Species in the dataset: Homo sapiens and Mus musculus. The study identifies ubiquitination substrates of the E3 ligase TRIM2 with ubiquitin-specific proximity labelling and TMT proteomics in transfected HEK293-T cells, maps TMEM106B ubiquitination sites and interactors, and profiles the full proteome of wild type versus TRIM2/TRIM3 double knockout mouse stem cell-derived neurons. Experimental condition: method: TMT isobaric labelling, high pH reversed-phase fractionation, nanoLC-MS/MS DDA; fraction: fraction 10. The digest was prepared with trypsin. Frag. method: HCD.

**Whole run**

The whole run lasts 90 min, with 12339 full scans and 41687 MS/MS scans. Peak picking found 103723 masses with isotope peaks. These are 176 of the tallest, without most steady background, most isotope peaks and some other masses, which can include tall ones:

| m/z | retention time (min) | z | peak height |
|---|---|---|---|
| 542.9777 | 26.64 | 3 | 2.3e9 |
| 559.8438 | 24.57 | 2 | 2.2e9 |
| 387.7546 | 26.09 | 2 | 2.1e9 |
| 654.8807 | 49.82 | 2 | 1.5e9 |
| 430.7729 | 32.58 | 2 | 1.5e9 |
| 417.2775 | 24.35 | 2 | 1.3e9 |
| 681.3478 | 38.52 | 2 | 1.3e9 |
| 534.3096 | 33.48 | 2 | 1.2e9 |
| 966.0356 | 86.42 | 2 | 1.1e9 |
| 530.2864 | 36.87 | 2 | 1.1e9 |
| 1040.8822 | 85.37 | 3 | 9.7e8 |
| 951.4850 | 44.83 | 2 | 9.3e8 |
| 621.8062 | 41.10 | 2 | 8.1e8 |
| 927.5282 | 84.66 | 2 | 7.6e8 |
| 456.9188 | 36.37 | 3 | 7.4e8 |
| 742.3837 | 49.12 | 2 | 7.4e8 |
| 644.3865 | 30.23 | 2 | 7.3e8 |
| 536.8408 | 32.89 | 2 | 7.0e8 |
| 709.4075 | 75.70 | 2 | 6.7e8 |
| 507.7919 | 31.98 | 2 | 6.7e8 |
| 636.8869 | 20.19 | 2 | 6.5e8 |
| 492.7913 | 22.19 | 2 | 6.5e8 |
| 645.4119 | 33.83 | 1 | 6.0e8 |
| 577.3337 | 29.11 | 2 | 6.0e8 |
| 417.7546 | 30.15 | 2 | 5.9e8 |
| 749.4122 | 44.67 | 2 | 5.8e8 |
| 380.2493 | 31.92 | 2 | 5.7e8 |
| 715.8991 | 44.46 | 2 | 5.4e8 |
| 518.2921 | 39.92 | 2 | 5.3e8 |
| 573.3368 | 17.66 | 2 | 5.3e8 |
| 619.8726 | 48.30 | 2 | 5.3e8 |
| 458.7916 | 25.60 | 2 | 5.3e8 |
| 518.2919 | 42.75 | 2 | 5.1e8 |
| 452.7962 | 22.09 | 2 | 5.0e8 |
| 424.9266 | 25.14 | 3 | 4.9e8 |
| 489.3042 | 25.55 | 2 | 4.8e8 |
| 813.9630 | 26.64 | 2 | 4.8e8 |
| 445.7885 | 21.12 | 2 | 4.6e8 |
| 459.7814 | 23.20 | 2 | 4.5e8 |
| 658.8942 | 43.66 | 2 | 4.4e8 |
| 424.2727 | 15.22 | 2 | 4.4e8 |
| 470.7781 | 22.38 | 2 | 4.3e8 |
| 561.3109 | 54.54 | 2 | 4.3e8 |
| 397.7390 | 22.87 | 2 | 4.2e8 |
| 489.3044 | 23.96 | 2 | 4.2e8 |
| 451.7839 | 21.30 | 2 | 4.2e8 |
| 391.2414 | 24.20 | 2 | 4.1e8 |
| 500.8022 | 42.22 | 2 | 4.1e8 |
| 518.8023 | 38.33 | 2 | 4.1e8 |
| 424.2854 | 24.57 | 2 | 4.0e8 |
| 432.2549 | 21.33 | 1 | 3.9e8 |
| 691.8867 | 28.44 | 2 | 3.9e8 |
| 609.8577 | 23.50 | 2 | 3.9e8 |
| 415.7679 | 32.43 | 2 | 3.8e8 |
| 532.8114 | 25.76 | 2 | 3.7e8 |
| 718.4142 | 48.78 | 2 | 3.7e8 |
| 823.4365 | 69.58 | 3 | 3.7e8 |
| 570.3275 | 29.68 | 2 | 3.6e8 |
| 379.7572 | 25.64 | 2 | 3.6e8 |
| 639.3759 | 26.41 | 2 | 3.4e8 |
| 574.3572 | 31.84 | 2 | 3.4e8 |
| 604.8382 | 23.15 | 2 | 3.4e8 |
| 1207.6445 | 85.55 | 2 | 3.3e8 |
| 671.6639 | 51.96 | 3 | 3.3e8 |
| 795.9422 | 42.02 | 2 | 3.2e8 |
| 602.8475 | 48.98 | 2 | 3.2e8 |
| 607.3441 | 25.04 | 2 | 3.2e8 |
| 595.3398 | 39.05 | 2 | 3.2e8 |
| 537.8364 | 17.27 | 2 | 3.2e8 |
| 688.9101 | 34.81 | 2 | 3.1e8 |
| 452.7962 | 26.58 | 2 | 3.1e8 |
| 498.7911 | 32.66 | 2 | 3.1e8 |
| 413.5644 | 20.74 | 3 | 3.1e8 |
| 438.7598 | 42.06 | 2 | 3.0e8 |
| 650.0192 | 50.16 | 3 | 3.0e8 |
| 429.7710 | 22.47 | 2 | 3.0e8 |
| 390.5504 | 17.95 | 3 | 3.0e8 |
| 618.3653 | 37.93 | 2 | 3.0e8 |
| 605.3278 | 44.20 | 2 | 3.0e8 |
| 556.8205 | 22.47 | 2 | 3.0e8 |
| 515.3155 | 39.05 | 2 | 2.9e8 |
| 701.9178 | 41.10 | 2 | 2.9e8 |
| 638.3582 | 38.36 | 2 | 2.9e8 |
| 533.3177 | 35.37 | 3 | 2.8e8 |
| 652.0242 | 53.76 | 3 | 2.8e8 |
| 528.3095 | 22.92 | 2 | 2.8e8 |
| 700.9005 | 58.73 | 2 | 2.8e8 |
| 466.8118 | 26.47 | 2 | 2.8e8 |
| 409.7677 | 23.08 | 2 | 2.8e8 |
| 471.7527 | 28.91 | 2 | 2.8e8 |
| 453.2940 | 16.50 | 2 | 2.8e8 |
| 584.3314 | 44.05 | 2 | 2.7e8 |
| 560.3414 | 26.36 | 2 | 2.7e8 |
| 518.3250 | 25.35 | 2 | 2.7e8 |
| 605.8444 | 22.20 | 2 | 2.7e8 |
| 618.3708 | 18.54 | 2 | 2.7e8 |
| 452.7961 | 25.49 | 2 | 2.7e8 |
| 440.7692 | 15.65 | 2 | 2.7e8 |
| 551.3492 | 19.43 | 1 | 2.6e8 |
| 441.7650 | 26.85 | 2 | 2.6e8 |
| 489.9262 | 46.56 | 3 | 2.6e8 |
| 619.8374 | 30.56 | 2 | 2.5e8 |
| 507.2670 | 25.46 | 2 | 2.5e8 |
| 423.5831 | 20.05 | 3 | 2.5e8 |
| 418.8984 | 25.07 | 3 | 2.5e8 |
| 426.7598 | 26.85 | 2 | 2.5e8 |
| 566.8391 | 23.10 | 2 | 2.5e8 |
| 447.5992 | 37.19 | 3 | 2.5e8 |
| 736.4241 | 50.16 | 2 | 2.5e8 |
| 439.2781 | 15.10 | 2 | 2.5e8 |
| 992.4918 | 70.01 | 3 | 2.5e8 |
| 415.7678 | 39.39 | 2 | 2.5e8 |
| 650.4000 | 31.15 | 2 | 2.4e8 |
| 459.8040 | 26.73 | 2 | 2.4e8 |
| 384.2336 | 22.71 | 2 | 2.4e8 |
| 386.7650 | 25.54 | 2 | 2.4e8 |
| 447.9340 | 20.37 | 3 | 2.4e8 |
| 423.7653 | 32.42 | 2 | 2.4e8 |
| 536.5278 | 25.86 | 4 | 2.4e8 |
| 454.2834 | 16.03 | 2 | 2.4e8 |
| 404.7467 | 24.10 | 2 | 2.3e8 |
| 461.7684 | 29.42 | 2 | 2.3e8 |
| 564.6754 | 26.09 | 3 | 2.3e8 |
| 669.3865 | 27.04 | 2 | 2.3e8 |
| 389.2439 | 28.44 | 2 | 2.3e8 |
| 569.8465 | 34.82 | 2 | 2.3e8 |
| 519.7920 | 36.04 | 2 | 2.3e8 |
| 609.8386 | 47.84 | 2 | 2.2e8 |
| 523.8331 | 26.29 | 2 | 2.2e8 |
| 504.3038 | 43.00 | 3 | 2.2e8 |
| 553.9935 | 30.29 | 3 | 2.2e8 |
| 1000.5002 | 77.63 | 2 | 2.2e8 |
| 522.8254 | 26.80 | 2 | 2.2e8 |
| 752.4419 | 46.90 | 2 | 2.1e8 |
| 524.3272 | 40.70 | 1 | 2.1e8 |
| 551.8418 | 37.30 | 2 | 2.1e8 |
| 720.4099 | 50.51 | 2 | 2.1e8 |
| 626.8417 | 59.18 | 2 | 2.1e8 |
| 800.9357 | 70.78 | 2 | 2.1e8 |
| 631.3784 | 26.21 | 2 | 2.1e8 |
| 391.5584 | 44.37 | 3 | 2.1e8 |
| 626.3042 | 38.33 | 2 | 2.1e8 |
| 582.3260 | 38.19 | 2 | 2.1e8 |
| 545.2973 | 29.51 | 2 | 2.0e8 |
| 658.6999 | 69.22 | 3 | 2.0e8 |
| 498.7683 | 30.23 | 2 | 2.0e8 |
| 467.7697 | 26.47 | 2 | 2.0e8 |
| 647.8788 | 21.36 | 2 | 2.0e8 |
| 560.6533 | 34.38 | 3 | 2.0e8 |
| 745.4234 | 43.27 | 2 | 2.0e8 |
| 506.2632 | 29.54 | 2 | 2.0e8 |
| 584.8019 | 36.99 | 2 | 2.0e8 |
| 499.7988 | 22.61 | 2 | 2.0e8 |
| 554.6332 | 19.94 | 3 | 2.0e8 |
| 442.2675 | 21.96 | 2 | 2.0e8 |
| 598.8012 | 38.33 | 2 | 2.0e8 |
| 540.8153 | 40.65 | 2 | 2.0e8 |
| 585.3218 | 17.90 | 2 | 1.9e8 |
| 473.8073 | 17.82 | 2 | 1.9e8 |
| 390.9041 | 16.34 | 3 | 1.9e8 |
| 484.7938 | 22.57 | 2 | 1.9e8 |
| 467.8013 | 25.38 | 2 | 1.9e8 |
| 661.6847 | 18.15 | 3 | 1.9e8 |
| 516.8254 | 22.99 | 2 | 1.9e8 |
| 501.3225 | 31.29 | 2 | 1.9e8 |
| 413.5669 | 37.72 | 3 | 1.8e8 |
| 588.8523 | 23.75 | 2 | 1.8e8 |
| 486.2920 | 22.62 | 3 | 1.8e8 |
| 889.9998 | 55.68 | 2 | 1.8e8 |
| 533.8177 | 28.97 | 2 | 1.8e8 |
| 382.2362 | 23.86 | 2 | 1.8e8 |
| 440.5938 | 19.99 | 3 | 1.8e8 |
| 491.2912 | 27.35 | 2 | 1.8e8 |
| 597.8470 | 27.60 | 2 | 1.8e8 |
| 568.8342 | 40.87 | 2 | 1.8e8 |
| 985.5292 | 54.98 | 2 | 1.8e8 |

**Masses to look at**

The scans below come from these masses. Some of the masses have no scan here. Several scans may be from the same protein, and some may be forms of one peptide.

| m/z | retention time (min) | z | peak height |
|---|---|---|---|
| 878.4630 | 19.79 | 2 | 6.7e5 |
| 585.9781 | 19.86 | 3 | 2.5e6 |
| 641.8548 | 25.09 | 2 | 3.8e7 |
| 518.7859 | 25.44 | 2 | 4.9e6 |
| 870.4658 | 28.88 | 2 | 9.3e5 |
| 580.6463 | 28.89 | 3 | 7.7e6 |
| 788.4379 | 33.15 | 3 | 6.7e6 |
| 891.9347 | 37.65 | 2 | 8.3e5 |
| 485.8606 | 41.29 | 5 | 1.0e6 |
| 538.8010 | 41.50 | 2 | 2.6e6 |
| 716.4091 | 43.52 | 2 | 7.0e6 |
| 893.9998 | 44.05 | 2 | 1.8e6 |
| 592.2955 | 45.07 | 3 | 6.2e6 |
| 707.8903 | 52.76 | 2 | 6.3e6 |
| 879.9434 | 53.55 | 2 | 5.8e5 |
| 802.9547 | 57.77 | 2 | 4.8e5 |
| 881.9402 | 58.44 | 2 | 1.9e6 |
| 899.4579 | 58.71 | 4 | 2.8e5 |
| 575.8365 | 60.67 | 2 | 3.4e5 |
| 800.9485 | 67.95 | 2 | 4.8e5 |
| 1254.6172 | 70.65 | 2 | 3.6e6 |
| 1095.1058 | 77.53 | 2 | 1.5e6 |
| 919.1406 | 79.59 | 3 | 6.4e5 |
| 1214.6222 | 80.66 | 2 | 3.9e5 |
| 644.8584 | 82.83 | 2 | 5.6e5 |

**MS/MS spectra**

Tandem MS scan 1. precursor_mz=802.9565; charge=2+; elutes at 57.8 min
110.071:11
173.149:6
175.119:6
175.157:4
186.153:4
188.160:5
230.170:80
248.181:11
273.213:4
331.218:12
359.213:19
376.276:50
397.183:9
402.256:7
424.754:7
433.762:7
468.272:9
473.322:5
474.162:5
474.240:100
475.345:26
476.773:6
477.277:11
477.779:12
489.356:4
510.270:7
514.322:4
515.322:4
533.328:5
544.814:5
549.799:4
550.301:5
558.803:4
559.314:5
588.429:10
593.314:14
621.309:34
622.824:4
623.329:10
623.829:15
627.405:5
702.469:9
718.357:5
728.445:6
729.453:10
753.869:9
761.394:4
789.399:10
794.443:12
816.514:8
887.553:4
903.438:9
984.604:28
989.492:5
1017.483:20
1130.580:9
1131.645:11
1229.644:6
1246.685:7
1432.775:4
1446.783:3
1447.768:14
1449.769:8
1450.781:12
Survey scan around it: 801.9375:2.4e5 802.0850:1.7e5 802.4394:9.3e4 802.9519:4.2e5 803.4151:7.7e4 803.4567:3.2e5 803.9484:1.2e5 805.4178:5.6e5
What each peak is: y(1)+ +K[+229.1629] 376.28; y(2)+ +V 475.35; y(3)+ +I 588.43; y(4)+ +N 702.47; y(5)+ +N 816.51; y(6)+ +A 887.55; y(7)+ +P 984.60; b(1)+ +[+229.1629]-E 359.21; b(2)+ +D 474.24; b(3)+ +F 621.31; b(4)+ +P 718.36; b(5)+ +A 789.40; b(6)+ +N 903.44; b(7)+ +N 1017.48; b(9)+ +IV 1229.64; a(1)+ 331.22; a(3)+ 593.31; a(7)+ 989.49; prec-NH3++ 794.44; int(PANN) 397.18; int(PANNI) 510.27; whole tag 230.17
Call: [+229.1629]-EDFPANNIVK[+229.1629]
Reliability: secure

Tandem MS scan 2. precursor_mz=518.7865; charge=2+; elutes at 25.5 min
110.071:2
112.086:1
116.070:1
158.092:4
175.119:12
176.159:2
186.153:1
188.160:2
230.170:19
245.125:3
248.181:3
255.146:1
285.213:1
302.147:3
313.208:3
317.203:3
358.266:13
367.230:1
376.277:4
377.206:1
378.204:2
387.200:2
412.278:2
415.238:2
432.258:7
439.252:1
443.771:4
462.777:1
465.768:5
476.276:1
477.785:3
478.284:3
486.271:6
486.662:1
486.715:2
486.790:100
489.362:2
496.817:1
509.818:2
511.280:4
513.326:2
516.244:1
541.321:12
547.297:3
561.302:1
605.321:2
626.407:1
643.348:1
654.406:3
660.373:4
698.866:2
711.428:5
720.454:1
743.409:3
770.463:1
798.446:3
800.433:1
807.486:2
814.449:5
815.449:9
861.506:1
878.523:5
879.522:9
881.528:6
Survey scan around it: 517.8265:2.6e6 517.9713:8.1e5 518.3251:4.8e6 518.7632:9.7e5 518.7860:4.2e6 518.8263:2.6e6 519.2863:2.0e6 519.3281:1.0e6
What each peak is: y(1)+ +R 175.12; y(4)+ +IGS 432.26; y(5)+ +E 561.30; y(6)+ +V 660.37; b(1)+ +[+229.1629]-M[+15.9949] 377.21; b(2)+ +V 476.28; b(3)+ +E 605.32; y(1)-NH3+ 158.09; y(2)-NH3+ 245.13; y(3)-NH3+ 302.15; y(6)-NH3+ 643.35; b(2)-CH4SO+ 412.28; b(3)-CH4SO+ 541.32; b(4)-CH4SO+ 654.41; b(5)-CH4SO+ 711.43; prec-CH4SO++ 486.79; imm R-NH3 112.09; whole tag 230.17
Call: [+229.1629]-M[+15.9949]VEIGSR
Reliability: probable

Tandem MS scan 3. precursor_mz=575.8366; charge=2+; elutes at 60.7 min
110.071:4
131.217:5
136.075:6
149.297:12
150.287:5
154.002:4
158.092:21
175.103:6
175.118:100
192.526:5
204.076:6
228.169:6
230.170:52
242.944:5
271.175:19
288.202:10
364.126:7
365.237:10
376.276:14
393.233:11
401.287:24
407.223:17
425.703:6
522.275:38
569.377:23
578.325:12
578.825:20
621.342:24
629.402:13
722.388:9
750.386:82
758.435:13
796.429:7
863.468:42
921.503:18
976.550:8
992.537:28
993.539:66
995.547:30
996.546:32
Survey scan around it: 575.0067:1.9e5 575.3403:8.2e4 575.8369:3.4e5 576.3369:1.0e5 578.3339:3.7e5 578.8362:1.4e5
What each peak is: y(1)+ +R 175.12; y(2)+ +L 288.20; y(3)+ +L 401.29; y(5)+ +VE 629.40; y(6)+ +E 758.44; b(1)+ +[+229.1629]-Y 393.23; b(2)+ +E 522.28; b(3)+ +V 621.34; b(4)+ +E 750.39; b(5)+ +L 863.47; b(6)+ +L 976.55; y(1)-NH3+ 158.09; y(2)-NH3+ 271.18; a(1)+ 365.24; a(4)+ 722.39; imm Y 136.08; whole tag 230.17
Call: [+229.1629]-YEVELLR
Reliability: secure

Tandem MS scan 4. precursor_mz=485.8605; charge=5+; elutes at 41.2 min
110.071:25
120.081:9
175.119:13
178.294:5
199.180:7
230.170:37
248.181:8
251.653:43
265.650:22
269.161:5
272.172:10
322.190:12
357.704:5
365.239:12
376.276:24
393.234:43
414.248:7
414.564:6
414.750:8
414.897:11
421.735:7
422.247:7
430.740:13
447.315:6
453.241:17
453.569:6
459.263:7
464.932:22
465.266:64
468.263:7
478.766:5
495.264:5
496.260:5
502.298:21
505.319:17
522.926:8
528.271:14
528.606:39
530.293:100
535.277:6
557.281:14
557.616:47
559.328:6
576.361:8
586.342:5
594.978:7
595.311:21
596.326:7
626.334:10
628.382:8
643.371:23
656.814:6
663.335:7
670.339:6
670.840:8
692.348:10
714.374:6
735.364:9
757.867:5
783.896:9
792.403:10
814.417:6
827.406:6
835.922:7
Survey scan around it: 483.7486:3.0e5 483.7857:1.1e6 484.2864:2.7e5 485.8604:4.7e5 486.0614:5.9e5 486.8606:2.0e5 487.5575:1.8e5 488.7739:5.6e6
What each peak is: y(1)+ +R 175.12; y(2)+ +P 272.17; y(5)+ +GTR 586.34; y(7)++ +AG 357.70; y(8)++ +L 414.25; y(9)++ +E 478.77; y(11)+++ +RE 414.56; y(14)+++ +PED 528.27; y(15)+++ +S 557.28; b(1)+ +[+229.1629]-Y 393.23; b(2)+ +H 530.29; b(2)++ 265.65; b(3)+ +L 643.37; b(3)++ 322.19; b(5)++ +LS 422.25; b(13)+++ 594.98; y(6)-NH3+ 626.33; y(12)-NH3++ 670.34; a(1)+ 365.24; a(2)+ 502.30; imm H 110.07; whole tag 230.17; y(12)-NH3++ isotope 670.84
Call: [+229.1629]-YHLLSPEDREELAGGTRPR
Reliability: secure

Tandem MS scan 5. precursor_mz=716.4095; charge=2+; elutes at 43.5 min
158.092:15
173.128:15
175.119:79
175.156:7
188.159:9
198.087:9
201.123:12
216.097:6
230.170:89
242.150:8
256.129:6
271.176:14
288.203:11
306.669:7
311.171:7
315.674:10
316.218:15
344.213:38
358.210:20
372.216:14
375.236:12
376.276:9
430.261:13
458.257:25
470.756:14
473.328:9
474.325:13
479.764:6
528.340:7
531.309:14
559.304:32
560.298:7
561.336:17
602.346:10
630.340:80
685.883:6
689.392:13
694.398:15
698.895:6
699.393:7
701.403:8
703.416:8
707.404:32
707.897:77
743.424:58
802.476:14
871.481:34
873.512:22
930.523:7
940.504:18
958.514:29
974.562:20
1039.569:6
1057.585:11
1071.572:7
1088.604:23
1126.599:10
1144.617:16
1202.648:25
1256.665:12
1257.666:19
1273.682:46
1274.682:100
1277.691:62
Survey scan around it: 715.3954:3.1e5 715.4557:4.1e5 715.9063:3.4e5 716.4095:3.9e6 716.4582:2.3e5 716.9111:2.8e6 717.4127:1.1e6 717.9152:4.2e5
What each peak is: y(1)+ +R 175.12; y(2)+ +L 288.20; y(3)+ +S 375.24; y(5)+ +SV 561.34; y(6)+ +Q 689.39; y(7)+ +L 802.48; y(8)+ +A 873.51; y(9)+ +T 974.56; y(10)+ +N 1088.60; b(1)+ +[+229.1629]-N 344.21; b(2)+ +N 458.26; b(3)+ +T 559.30; b(4)+ +A 630.34; b(5)+ +L 743.42; b(6)+ +Q 871.48; b(7)+ +S 958.51; b(8)+ +V 1057.59; b(9)+ +S 1144.62; y(1)-NH3+ 158.09; y(2)-NH3+ 271.18; y(3)-NH3+ 358.21; y(10)-NH3+ 1071.57; b(7)-H2O+ 940.50; b(8)-H2O+ 1039.57; b(9)-H2O+ 1126.60; a(1)+ 316.22; a(2)+ 430.26; a(3)+ 531.31; a(4)+ 602.35; a(7)+ 930.52; prec-H2O++ 707.40; prec-NH3++ 707.90; int(SL-CO) 173.13; int(NT-H2O) 198.09; int(SL) 201.12; int(NT) 216.10; int(LQ) 242.15; whole tag 230.17
Call: [+229.1629]-NNTALQSVSLR
Reliability: secure

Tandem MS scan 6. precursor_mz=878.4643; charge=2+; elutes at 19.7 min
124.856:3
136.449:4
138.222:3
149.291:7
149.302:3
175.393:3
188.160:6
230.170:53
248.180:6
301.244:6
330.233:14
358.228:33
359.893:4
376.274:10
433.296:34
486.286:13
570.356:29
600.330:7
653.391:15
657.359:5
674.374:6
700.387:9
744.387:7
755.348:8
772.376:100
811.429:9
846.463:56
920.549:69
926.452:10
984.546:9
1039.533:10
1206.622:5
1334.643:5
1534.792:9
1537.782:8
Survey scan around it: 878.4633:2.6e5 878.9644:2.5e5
What each peak is: y(1)+ +K[+229.1629] 376.27; y(2)+ +G 433.30; y(3)+ +H 570.36; y(7)+ 984.55; b(1)+ +[+229.1629]-Q 358.23; b(2)+ +Q 486.29; b(4)+ +GG 600.33; b(6)+ +GD 772.38; b(8)+ +PG 926.45; b(9)+ +L 1039.53; y(4)-CH4SO+ 653.39; y(7)-CH4SO+ 920.55; b(6)-NH3+ 755.35; a(1)+ 330.23; prec-CH4SO++ 846.46; whole tag 230.17
Call: [+229.1629]-QQGGGDPGLM[+15.9949]HGK[+229.1629]
Reliability: secure

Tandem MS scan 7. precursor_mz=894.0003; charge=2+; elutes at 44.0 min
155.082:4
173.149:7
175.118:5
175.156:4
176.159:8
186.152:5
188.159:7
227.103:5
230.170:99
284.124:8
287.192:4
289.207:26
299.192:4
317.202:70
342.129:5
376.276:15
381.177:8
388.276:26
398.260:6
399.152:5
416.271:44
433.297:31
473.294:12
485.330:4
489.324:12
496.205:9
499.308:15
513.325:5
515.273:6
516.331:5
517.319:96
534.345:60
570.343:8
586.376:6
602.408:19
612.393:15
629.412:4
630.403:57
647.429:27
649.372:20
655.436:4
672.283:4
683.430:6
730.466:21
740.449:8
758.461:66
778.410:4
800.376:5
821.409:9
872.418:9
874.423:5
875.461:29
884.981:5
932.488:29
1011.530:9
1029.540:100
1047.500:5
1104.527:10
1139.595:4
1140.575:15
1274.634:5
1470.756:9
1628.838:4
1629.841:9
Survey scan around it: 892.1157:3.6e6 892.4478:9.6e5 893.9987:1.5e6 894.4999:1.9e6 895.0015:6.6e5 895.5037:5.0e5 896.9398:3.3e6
What each peak is: y(1)+ +K[+229.1629] 376.28; y(2)+ +G 433.30; y(3)+ +T 534.35; y(4)+ +D 649.37; y(5)+ +E 778.41; y(6)+ +P 875.46; y(7)+ +G 932.49; y(8)+ +P 1029.54; y(8)++ 515.27; b(1)+ +[+229.1629]-S 317.20; b(2)+ +V 416.27; b(3)+ +T 517.32; b(4)+ +L 630.40; b(5)+ +Q 758.46; y(3)-H2O+ 516.33; y(8)-H2O+ 1011.53; y(9)-H2O+ 1139.60; y(9)-NH3+ 1140.58; b(2)-H2O+ 398.26; b(3)-H2O+ 499.31; b(4)-H2O+ 612.39; b(5)-H2O+ 740.45; a(1)+ 289.21; a(2)+ 388.28; a(3)+ 489.32; a(4)+ 602.41; a(5)+ 730.47; int(PG) 155.08; int(PE) 227.10; int(GPE) 284.12; int(PED) 342.13; int(PGPE) 381.18; int(GPED) 399.15; int(PGPED) 496.21; whole tag 230.17
Call: [+229.1629]-SVTLQPGPEDTGK[+229.1629]
Reliability: secure

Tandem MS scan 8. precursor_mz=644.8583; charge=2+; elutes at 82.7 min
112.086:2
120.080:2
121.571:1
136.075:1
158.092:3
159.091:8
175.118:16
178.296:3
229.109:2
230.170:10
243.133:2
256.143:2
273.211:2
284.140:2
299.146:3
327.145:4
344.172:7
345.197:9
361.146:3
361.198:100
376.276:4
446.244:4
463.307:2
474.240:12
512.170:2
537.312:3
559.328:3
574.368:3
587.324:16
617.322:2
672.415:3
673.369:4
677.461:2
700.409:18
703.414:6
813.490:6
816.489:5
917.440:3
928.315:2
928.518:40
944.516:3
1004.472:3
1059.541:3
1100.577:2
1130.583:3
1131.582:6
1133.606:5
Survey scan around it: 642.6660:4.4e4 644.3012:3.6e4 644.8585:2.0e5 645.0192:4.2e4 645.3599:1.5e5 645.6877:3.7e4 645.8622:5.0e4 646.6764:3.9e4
What each peak is: y(1)+ +R 175.12; y(2)+ +W 361.20; y(7)+ 944.52; b(1)+ +[+229.1629]-D 345.20; b(2)+ +E 474.24; b(3)+ +L 587.32; b(4)+ +L 700.41; b(5)+ +L 813.49; b(6)+ +D 928.52; y(1)-NH3+ 158.09; y(2)-NH3+ 344.17; a(2)+ 446.24; a(3)+ 559.33; a(4)+ 672.42; int(EL) 243.13; imm R-NH3 112.09; imm W 159.09; whole tag 230.17
Call: [+229.1629]-DELLLDWR
Reliability: secure

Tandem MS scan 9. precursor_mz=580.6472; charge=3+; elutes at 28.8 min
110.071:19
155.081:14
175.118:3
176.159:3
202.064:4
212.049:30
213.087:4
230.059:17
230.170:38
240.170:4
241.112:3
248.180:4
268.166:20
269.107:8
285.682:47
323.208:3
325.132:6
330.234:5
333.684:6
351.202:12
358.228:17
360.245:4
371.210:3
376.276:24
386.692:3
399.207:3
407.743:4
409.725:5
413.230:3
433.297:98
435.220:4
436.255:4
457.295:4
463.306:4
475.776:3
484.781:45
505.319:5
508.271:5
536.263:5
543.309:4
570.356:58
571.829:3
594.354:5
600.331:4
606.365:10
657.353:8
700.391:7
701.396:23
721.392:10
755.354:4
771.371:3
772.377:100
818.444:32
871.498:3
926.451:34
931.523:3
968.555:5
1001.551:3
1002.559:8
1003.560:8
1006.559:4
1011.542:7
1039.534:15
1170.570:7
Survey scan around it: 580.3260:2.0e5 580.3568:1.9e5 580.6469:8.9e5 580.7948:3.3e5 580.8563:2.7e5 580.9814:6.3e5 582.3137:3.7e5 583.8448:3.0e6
Against scan 6, the neutral mass is about 15.99 Da lighter. The peaks in common include that scan's b(1)+, b(4)+, b(6)+, b(8)+, b(9)+, y(1)+, y(2)+ and y(3)+. Moved by the same mass: scan 6's y(7)+ to 968.56.
What each peak is: y(1)+ +K[+229.1629] 376.28; y(2)+ +G 433.30; y(3)+ +H 570.36; y(3)++ 285.68; y(4)+ +M 701.40; y(4)++ 351.20; y(5)++ +L 407.74; y(6)+ +G 871.50; y(6)++ 436.26; y(7)+ +P 968.56; y(7)++ 484.78; b(1)+ +[+229.1629]-Q 358.23; b(3)+ +QG 543.31; b(4)+ +G 600.33; b(5)+ +G 657.35; b(6)+ +D 772.38; b(8)+ +PG 926.45; b(9)+ +L 1039.53; b(10)+ +M 1170.57; b(6)-NH3+ 755.35; a(1)+ 330.23; a(9)+ 1011.54; int(PG) 155.08; int(DP) 213.09; int(MH-CO) 241.11; int(PGL) 268.17; int(MH) 269.11; int(PGLM) 399.21; int(PGLMH) 536.26; imm H 110.07; whole tag 230.17
Call: [+229.1629]-QQGGGDPGLMHGK[+229.1629]
Reliability: secure

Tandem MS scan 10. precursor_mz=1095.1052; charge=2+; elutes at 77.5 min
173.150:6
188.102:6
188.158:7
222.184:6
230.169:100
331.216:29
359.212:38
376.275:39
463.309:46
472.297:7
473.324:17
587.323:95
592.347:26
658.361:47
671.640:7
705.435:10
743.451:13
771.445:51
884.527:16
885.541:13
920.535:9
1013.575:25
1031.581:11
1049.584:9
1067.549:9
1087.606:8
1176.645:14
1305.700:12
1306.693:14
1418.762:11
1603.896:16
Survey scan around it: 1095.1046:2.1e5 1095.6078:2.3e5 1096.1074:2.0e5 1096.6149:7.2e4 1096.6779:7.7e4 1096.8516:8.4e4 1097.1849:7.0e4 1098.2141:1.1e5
What each peak is: y(1)+ +K[+229.1629] 376.28; y(2)+ +S 463.31; y(3)+ +E 592.35; y(4)+ +I 705.44; y(6)+ +NT 920.54; y(8)+ +QQ 1176.65; y(9)+ +E 1305.70; y(10)+ +L 1418.76; b(1)+ +[+229.1629]-E 359.21; b(2)+ +L 472.30; b(3)+ +D 587.32; b(4)+ +A 658.36; b(5)+ +L 771.45; b(6)+ +L 884.53; b(7)+ +E 1013.58; a(1)+ 331.22; a(5)+ 743.45; whole tag 230.17; y(9)+ isotope 1306.69
Call: [+229.1629]-ELDALLEQQNTIESK[+229.1629]
Reliability: secure

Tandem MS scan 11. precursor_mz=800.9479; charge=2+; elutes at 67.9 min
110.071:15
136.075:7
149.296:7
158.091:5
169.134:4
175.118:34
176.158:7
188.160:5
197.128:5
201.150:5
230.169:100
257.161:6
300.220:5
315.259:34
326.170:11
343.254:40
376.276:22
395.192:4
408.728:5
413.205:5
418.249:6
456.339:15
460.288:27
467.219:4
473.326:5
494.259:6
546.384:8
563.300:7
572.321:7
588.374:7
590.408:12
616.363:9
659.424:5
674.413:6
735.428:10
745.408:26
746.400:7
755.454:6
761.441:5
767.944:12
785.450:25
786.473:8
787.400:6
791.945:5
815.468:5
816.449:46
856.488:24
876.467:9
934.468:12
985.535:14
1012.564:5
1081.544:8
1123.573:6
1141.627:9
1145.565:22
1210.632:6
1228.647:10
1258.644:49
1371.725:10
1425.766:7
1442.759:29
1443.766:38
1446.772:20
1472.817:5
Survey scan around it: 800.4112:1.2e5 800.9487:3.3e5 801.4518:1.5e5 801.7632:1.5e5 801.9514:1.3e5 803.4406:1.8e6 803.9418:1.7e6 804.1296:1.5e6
What each peak is: y(1)+ +R 175.12; y(4)+ +SVV 460.29; y(7)+ +PVE 785.45; y(8)+ +A 856.49; y(9)+ +E 985.54; y(10)+ +C[+57.0215] 1145.57; y(11)+ +L 1258.64; b(1)+ +[+229.1629]-I 343.25; b(2)+ +L 456.34; b(3)+ +C[+57.0215] 616.36; b(4)+ +E 745.41; b(5)+ +A 816.45; b(7)+ +PV 1012.56; b(8)+ +E 1141.63; b(9)+ +S 1228.65; y(1)-NH3+ 158.09; y(2)-NH3+ 257.16; b(9)-H2O+ 1210.63; a(1)+ 315.26; a(3)+ 588.37; prec-H2O++ 791.95; int(PV-CO) 169.13; int(PV) 197.13; int(PVE) 326.17; int(PVES) 413.21; whole tag 230.17
Call: [+229.1629]-ILC[+57.0215]EAPVESVVR
Reliability: secure

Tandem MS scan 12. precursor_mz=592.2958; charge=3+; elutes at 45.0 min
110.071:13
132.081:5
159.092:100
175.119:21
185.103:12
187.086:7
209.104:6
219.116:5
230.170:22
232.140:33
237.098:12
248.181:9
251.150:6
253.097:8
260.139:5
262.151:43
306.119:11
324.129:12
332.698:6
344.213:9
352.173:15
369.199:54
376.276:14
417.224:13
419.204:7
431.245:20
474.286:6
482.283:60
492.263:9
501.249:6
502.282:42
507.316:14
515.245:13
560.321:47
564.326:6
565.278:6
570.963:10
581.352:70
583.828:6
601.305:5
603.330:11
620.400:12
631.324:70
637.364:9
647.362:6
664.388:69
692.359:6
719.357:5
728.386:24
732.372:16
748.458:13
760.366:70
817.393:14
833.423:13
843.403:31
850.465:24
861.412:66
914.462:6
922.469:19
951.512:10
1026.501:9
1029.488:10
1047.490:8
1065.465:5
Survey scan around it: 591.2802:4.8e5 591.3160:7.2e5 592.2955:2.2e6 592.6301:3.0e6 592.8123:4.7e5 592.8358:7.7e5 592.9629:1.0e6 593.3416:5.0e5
What each peak is: y(1)+ +R 175.12; y(2)+ +G 232.14; y(3)+ +H 369.20; y(3)++ 185.10; y(4)+ +I 482.28; y(5)+ +V 581.35; y(6)+ +M[+15.9949] 728.39; y(7)+ +W 914.46; b(1)+ +[+229.1629]-N 344.21; b(2)+ +S 431.25; b(3)+ +A 502.28; b(4)+ +E 631.32; b(5)+ +E 760.37; b(6)+ +T 861.41; b(7)+ +W 1047.49; y(3)-NH3+ 352.17; y(5)-NH3+ 564.33; y(6)-CH4SO+ 664.39; y(7)-CH4SO+ 850.47; y(8)-CH4SO+ 951.51; b(6)-H2O+ 843.40; b(7)-H2O+ 1029.49; a(3)+ 474.29; a(4)+ 603.33; a(5)+ 732.37; a(6)+ 833.42; prec-CH4SO+++ 570.96; int(IH) 251.15; imm H 110.07; imm W 159.09; whole tag 230.17
Call: [+229.1629]-NSAEETWM[+15.9949]VIHGR
Reliability: secure

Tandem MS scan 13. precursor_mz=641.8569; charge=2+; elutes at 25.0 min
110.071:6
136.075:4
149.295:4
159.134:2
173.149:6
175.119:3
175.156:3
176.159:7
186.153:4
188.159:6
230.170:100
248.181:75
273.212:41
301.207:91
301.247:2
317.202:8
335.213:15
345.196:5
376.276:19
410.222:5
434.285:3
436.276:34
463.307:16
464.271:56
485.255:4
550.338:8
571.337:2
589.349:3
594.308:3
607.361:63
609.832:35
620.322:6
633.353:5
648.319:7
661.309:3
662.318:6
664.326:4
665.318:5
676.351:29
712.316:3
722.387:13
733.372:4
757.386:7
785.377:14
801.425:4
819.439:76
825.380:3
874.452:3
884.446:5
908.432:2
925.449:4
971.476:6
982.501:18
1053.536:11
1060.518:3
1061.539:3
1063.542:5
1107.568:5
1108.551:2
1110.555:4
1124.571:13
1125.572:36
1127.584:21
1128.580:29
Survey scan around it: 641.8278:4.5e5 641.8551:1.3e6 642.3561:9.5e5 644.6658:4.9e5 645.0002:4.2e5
What each peak is: y(1)+ +K[+229.1629] 376.28; y(2)+ +S 463.31; y(3)+ +S 550.34; y(4)+ +G 607.36; y(5)+ +D 722.39; y(6)+ +P 819.44; y(6)++ 410.22; y(7)+ +Y 982.50; b(1)+ +[+229.1629]-A 301.21; b(2)+ +Y 464.27; b(4)+ +PD 676.35; b(5)+ +G 733.37; y(4)-H2O+ 589.35; y(6)-H2O+ 801.43; a(1)+ 273.21; a(2)+ 436.28; imm Y 136.08; whole tag 230.17
Call: [+229.1629]-AYPDGSSK[+229.1629]
Reliability: secure

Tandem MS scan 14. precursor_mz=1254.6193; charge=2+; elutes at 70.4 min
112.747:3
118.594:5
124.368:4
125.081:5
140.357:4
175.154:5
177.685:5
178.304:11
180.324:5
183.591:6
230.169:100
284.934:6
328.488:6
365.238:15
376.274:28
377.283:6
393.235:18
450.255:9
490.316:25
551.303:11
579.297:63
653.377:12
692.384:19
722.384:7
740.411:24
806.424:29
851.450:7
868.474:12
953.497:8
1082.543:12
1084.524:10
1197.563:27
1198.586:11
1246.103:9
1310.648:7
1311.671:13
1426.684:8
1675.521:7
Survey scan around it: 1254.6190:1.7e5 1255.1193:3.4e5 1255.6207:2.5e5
What each peak is: y(1)+ +K[+229.1629] 376.27; y(2)+ +N 490.32; y(3)+ +Y 653.38; y(4)+ +S 740.41; y(5)+ +Q 868.47; y(8)+ +NSE 1198.59; y(9)+ +L 1311.67; y(10)+ +D 1426.68; b(1)+ +[+229.1629]-Y 393.24; b(2)+ +G 450.26; b(3)+ +E 579.30; b(4)+ +I 692.38; b(5)+ +N 806.42; b(6)+ +F 953.50; b(7)+ +E 1082.54; b(8)+ +D 1197.56; b(9)+ +L 1310.65; y(5)-NH3+ 851.45; a(1)+ 365.24; a(3)+ 551.30; prec-NH3++ 1246.10; whole tag 230.17
Call: [+229.1629]-YGEINFEDLNSEQSYNK[+229.1629]
Reliability: secure

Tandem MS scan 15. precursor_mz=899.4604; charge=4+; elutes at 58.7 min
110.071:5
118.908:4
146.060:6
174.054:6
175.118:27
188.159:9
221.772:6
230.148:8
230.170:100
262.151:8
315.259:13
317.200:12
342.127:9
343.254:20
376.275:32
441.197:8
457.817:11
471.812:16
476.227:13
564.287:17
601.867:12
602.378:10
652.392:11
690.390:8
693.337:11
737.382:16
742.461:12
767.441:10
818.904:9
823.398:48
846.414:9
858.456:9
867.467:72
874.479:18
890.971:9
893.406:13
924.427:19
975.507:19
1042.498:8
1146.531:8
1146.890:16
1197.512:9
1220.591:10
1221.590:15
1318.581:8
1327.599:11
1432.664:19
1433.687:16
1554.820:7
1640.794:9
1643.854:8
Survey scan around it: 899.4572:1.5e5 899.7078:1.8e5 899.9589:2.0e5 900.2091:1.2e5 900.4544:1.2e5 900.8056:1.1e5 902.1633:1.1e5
What each peak is: y(1)+ +R 175.12; y(4)+ +AW[+3.9949]Q 564.29; y(5)+ +E 693.34; y(7)+ +AE 893.41; y(10)+ +EVV 1220.59; y(12)+ +PD 1432.66; y(14)++ +GR 823.40; y(16)++ +SD 924.43; y(20)++ 1146.53; b(1)+ +[+229.1629]-I 343.25; b(4)++ +QNK[+229.1629] 471.81; b(6)++ +PY 601.87; b(7)++ +T 652.39; b(9)++ +ET 767.44; b(11)++ +VD 874.48; b(13)++ +SD 975.51; y(3)-NH3+ 476.23; y(11)-NH3+ 1318.58; a(1)+ 315.26; int(PDE) 342.13; int(PDEV) 441.20; whole tag 230.17
Call: [+229.1629]-IQNK[+229.1629]PYTETVDSDGRPDEVVAEEAW[+3.9949]QR
Reliability: probable

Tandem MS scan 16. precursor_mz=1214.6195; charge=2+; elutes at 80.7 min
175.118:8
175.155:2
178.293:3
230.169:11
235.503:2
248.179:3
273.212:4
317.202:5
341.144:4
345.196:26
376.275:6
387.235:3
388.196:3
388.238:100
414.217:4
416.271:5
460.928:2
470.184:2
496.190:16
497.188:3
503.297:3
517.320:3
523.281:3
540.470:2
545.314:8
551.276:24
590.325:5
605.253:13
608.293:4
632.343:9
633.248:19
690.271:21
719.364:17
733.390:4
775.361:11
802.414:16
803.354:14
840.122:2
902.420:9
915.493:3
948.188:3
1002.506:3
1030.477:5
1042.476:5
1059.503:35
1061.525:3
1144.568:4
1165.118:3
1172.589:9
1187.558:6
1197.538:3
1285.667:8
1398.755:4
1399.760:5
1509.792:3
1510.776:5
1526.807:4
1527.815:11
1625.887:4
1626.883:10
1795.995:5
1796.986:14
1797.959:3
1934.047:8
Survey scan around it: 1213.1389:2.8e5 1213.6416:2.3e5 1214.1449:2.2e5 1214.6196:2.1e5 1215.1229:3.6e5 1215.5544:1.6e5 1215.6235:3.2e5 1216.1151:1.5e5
What each peak is: y(1)+ +R 175.12; y(5)+ 503.30; y(6)+ +S 590.33; y(7)+ +E 719.36; y(10)+ +PQD 1059.50; y(11)+ +I 1172.59; y(12)+ +L 1285.67; y(13)+ +I 1398.76; y(14)+ +Q 1526.81; y(15)+ +V 1625.89; y(17)+ +GL 1796.00; b(1)+ +[+229.1629]-D 345.20; b(2)+ +C[+47.9847] 496.19; b(3)+ +H 633.25; b(4)+ +G 690.27; b(5)+ +L 803.35; b(6)+ +V 902.42; b(7)+ +Q 1030.48; y(10)-NH3+ 1042.48; y(14)-NH3+ 1509.79; a(1)+ 317.20; a(3)+ 605.25; a(5)+ 775.36; int(PQD) 341.14; int(PQDE) 470.18; whole tag 230.17; y(13)+ isotope 1399.76
Call: [+229.1629]-DC[+47.9847]HGLVQILIPQDESAASVR
Reliability: probable

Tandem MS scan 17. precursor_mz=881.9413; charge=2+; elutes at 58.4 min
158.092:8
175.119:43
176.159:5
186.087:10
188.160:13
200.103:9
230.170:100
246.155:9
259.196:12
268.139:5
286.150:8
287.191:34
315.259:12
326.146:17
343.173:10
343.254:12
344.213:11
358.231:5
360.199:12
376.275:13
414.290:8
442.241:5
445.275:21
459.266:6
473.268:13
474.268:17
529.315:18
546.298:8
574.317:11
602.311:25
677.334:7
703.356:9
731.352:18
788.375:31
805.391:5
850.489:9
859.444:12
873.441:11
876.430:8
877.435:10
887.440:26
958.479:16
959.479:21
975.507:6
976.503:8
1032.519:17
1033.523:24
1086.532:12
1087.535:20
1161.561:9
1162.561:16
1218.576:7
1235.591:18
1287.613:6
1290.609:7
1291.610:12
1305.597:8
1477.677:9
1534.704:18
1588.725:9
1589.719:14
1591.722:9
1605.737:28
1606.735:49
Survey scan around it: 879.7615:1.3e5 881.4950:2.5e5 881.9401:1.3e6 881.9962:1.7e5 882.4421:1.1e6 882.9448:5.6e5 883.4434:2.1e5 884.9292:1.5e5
What each peak is: y(1)+ +R 175.12; y(3)+ +GQ 360.20; y(4)+ +V 459.27; y(5)+ +S 546.30; y(6)+ +M 677.33; y(7)+ +Q 805.39; y(8)+ +A 876.43; y(9)+ +V 975.51; y(10)+ +G 1032.52; y(11)+ +E 1161.56; y(12)+ +E 1290.61; b(1)+ +[+229.1629]-G 287.19; b(2)+ +W 473.27; b(3)+ +E 602.31; b(4)+ +E 731.35; b(5)+ +G 788.38; b(6)+ +V 887.44; b(7)+ +A 958.48; b(8)+ +Q 1086.53; y(1)-NH3+ 158.09; y(2)-NH3+ 286.15; y(3)-NH3+ 343.17; y(4)-NH3+ 442.24; a(1)+ 259.20; a(2)+ 445.28; a(3)+ 574.32; a(4)+ 703.36; a(6)+ 859.44; int(GQ) 186.09; int(AQ) 200.10; whole tag 230.17
Call: [+229.1629]-GWEEGVAQMSVGQR
Reliability: secure

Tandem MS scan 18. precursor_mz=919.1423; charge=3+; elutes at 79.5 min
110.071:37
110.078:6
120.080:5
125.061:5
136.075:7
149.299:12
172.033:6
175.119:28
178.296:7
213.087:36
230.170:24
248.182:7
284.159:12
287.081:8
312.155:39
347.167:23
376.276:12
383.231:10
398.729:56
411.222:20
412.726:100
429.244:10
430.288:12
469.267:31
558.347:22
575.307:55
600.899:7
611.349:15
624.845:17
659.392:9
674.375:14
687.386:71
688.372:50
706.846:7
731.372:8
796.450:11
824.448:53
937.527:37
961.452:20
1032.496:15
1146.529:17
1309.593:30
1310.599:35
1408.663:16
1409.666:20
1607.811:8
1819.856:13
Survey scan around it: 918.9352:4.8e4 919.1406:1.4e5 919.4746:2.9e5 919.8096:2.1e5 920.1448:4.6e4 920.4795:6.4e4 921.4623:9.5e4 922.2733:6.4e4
What each peak is: y(1)+ +R 175.12; y(3)+ +GD 347.17; y(6)+ +VLE 688.37; y(9)+ +GTD 961.45; y(10)+ +A 1032.50; y(11)+ +N 1146.53; y(12)+ +Y 1309.59; y(13)+ +V 1408.66; b(2)+ +[+229.1629]-SL 430.29; b(3)+ +Q 558.35; b(4)+ +E 687.39; b(5)+ +H 824.45; b(5)++ 412.73; b(6)+ +L 937.53; b(6)++ 469.27; b(8)++ +PD 575.31; b(9)++ +V 624.85; b(10)++ +V 674.38; b(12)-H2O++ 796.45; a(4)+ 659.39; int(PD) 213.09; int(PDV) 312.16; int(PDVV) 411.22; imm H 110.07; imm Y 136.08; whole tag 230.17; y(12)+ isotope 1310.60; y(13)+ isotope 1409.67
Call: [+229.1629]-SLQEHLPDVVVYNAGTDVLEGDR
Reliability: secure

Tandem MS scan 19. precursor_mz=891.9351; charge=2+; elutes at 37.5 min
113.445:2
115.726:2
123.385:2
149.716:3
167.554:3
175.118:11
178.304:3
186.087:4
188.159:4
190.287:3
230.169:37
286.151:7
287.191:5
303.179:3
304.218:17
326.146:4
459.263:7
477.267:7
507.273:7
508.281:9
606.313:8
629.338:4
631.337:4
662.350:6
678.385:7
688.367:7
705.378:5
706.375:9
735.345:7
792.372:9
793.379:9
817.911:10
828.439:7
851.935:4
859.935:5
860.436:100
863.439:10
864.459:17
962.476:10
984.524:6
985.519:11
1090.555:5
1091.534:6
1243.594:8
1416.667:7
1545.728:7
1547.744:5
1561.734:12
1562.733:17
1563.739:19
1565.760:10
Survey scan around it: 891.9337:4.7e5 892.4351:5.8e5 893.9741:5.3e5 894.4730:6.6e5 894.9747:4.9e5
Against scan 17, this peptide measures about 19.99 Da heavier. The peaks in common include scan 17's b(1)+, y(1)+ and y(4)+.
What each peak is: y(1)+ +R 175.12; y(2)+ +Q 303.18; y(4)+ +VG 459.26; b(1)+ +[+229.1629]-G 287.19; b(2)+ +W[+3.9949] 477.27; b(3)+ +E 606.31; b(4)+ +E 735.35; b(5)+ +G 792.37; b(7)+ +VA 962.48; b(8)+ +Q 1090.56; y(2)-NH3+ 286.15; y(6)-CH4SO+ 629.34; y(10)-CH4SO+ 984.52; prec-CH4SO++ 859.94; whole tag 230.17; b(5)+ isotope 793.38
Call: [+229.1629]-GW[+3.9949]EEGVAQM[+15.9949]SVGQR
Reliability: probable

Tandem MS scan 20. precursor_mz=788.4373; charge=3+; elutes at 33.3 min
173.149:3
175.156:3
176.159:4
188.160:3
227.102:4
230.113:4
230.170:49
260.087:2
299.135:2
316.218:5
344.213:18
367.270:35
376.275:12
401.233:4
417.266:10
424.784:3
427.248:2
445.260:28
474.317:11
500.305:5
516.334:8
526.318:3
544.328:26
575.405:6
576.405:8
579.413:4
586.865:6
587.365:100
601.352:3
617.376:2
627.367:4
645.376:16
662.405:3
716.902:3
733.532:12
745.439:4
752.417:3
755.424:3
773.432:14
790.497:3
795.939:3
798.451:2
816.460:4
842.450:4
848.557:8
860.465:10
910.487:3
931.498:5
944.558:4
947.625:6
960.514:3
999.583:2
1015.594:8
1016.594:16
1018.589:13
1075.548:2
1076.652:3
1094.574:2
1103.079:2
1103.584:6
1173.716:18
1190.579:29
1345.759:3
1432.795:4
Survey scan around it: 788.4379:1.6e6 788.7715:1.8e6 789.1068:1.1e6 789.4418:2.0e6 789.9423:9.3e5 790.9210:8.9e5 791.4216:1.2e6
What each peak is: y(1)+ +K[+229.1629] 376.28; y(2)+ +K[+229.1629] 733.53; y(2)++ 367.27; y(3)+ +D 848.56; y(3)++ 424.78; y(4)+ +V 947.63; y(4)++ 474.32; y(5)+ +E 1076.65; y(6)+ +P 1173.72; y(6)++ 587.37; y(8)+ +GD 1345.76; y(9)+ +S 1432.80; y(9)++ 716.90; y(10)++ +A 752.42; y(11)++ +S 795.94; y(13)++ +TQ 910.49; b(1)+ +[+229.1629]-N 344.21; b(2)+ +T 445.26; b(3)+ +V 544.33; b(4)+ +T 645.38; b(5)+ +Q 773.43; b(6)+ +S 860.47; b(7)+ +A 931.50; b(9)+ +SG 1075.55; b(10)+ +D 1190.58; b(2)-H2O+ 427.25; b(3)-H2O+ 526.32; b(4)-H2O+ 627.37; b(5)-H2O+ 755.42; b(6)-H2O+ 842.45; a(1)+ 316.22; a(2)+ 417.27; a(3)+ 516.33; a(4)+ 617.38; a(5)+ 745.44; int(PE) 227.10; int(TQ) 230.11; int(SGD) 260.09; int(PEVDK[+229.1629]) 798.45; whole tag 230.17
Call: [+229.1629]-NTVTQSASGDPEVDK[+229.1629]K[+229.1629]
Reliability: secure

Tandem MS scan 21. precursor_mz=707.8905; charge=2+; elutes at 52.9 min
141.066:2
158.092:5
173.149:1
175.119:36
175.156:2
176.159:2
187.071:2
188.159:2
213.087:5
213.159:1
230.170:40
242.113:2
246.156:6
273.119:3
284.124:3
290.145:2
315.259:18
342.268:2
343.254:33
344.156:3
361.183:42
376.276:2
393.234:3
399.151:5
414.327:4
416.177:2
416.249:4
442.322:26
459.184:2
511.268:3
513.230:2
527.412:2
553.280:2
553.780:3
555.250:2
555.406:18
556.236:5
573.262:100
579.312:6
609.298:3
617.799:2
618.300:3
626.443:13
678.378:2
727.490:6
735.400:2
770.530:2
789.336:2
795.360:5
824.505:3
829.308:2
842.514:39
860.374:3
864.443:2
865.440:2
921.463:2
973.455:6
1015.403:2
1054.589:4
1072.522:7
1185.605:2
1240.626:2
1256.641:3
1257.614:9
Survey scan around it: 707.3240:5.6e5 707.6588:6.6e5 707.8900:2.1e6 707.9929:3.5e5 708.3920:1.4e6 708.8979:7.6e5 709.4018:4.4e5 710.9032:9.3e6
What each peak is: y(1)+ +R 175.12; y(2)+ +D 290.15; y(3)+ +A 361.18; y(5)+ +PD 573.26; y(7)+ +TD 789.34; y(8)+ +A 860.37; y(9)+ +L 973.46; y(10)+ +V 1072.52; b(1)+ +[+229.1629]-I 343.25; b(2)+ +V 442.32; b(3)+ +L 555.41; b(4)+ +A 626.44; b(5)+ +T 727.49; b(6)+ +D 842.51; b(8)+ +PD 1054.59; y(1)-NH3+ 158.09; y(2)-NH3+ 273.12; y(3)-NH3+ 344.16; y(4)-NH3+ 459.18; y(5)-H2O+ 555.25; y(5)-NH3+ 556.24; b(6)-H2O+ 824.51; a(1)+ 315.26; a(2)+ 414.33; a(3)+ 527.41; int(DA) 187.07; int(DP) 213.09; int(VL) 213.16; int(PDA) 284.12; int(DPDA) 399.15; whole tag 230.17
Call: [+229.1629]-IVLATDPDADR
Reliability: secure

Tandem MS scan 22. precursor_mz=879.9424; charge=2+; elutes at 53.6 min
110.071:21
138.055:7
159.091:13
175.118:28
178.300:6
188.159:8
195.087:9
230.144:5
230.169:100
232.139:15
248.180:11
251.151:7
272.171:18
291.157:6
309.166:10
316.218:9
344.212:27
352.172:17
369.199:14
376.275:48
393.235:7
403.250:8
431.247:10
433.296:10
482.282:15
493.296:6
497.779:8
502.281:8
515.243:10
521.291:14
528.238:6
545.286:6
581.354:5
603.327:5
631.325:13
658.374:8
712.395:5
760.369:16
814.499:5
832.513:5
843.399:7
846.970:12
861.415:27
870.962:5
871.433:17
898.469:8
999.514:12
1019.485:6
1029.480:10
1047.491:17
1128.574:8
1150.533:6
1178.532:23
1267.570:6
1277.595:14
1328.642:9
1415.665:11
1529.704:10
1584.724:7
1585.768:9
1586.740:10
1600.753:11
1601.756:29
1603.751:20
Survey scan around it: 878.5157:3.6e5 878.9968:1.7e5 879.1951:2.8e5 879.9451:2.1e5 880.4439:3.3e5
Relative to scan 12, the neutral mass is about 16.00 Da lighter. The peaks in common include that scan's b(5)+, b(6)+, b(7)+, y(1)+, y(2)+, y(3)+, y(4)+ and y(5)+. Moved by the same mass: scan 12's y(6)+ to 712.40, y(7)+ to 898.47.
What each peak is: y(1)+ +R 175.12; y(2)+ +G 232.14; y(3)+ +H 369.20; y(4)+ +I 482.28; y(5)+ +V 581.35; y(6)+ +M 712.40; y(7)+ +W 898.47; y(8)+ +T 999.51; y(9)+ +E 1128.57; y(11)+ +AE 1328.64; y(12)+ +S 1415.67; b(1)+ +[+229.1629]-N 344.21; b(2)+ +S 431.25; b(3)+ +A 502.28; b(4)+ +E 631.33; b(5)+ +E 760.37; b(6)+ +T 861.42; b(7)+ +W 1047.49; b(8)+ +M 1178.53; b(9)+ +V 1277.60; y(3)-NH3+ 352.17; b(6)-H2O+ 843.40; b(7)-H2O+ 1029.48; a(1)+ 316.22; a(2)+ 403.25; a(4)+ 603.33; a(8)+ 1150.53; prec-NH3++ 871.43; int(HG) 195.09; int(IH) 251.15; imm H 110.07; imm W 159.09; whole tag 230.17
Call: [+229.1629]-NSAEETWMVIHGR
Reliability: secure

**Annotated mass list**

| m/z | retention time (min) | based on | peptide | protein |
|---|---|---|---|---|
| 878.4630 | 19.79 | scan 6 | [+229.1629]-QQGGGDPGLM[+15.9949]HGK[+229.1629] | Rdh14 |
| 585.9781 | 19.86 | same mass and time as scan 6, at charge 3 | [+229.1629]-QQGGGDPGLM[+15.9949]HGK[+229.1629] | Rdh14 |
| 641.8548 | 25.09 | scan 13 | [+229.1629]-AYPDGSSK[+229.1629] | Smu1 |
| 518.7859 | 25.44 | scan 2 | [+229.1629]-M[+15.9949]VEIGSR | Ubtf |
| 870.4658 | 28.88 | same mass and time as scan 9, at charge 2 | [+229.1629]-QQGGGDPGLMHGK[+229.1629] | Rdh14 |
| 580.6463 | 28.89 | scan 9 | [+229.1629]-QQGGGDPGLMHGK[+229.1629] | Rdh14 |
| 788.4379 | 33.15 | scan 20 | [+229.1629]-NTVTQSASGDPEVDK[+229.1629]K[+229.1629] | Eif2a |
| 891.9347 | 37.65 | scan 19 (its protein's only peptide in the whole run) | [+229.1629]-GW[+3.9949]EEGVAQM[+15.9949]SVGQR | Fkbp1a (rests on one peptide) |
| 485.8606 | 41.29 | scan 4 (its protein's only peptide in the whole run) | [+229.1629]-YHLLSPEDREELAGGTRPR | Klhl7 (rests on one peptide) |
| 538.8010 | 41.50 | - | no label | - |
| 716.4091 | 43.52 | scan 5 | [+229.1629]-NNTALQSVSLR | Arhgef2 |
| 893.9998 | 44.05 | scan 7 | [+229.1629]-SVTLQPGPEDTGK[+229.1629] | Arrb1 (or a close relative) |
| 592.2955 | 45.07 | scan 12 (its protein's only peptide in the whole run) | [+229.1629]-NSAEETWM[+15.9949]VIHGR | Cyb5b (rests on one peptide) |
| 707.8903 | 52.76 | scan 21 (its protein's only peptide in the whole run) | [+229.1629]-IVLATDPDADR | Pgm2l1 (rests on one peptide) |
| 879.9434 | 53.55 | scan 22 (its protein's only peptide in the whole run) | [+229.1629]-NSAEETWMVIHGR | Cyb5b (rests on one peptide) |
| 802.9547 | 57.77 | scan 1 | [+229.1629]-EDFPANNIVK[+229.1629] | Ssr1 |
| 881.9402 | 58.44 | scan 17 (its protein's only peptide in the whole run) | [+229.1629]-GWEEGVAQMSVGQR | Fkbp1a (rests on one peptide) |
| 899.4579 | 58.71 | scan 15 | [+229.1629]-IQNK[+229.1629]PYTETVDSDGRPDEVVAEEAW[+3.9949]QR | Usp19 |
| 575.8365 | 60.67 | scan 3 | [+229.1629]-YEVELLR | Ubtf |
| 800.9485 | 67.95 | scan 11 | [+229.1629]-ILC[+57.0215]EAPVESVVR | Dars2 |
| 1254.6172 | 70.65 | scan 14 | [+229.1629]-YGEINFEDLNSEQSYNK[+229.1629] | Rdh14 |
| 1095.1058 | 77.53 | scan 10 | [+229.1629]-ELDALLEQQNTIESK[+229.1629] | Cog4 |
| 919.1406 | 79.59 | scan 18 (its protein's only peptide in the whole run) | [+229.1629]-SLQEHLPDVVVYNAGTDVLEGDR | Hdac11 (rests on one peptide) |
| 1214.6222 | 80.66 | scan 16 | [+229.1629]-DC[+47.9847]HGLVQILIPQDESAASVR | Dars2 |
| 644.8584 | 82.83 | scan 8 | [+229.1629]-DELLLDWR | Usp19 |

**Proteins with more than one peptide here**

- Scans 2 and 3: 2 peptides of Nucleolar transcription factor 1 (Ubtf, P25976). These scans cover residues 354-360 and 597-603 of its 765 residues.
- Scans 6, 9 and 14: 2 peptides of Retinol dehydrogenase 14 (Rdh14, Q9ERI6). These scans cover residues 33-45 and 195-211 of its 334 residues.
- Scans 8 and 15: 2 peptides of Ubiquitin carboxyl-terminal hydrolase 19 (Usp19, Q3UJD6). These scans cover residues 52-59 and 649-675 of its 1360 residues.
- Scans 11 and 16: 2 peptides of Aspartate--tRNA ligase, mitochondrial (Dars2, Q8BIP0). These scans cover residues 84-103 and 105-116 of its 653 residues.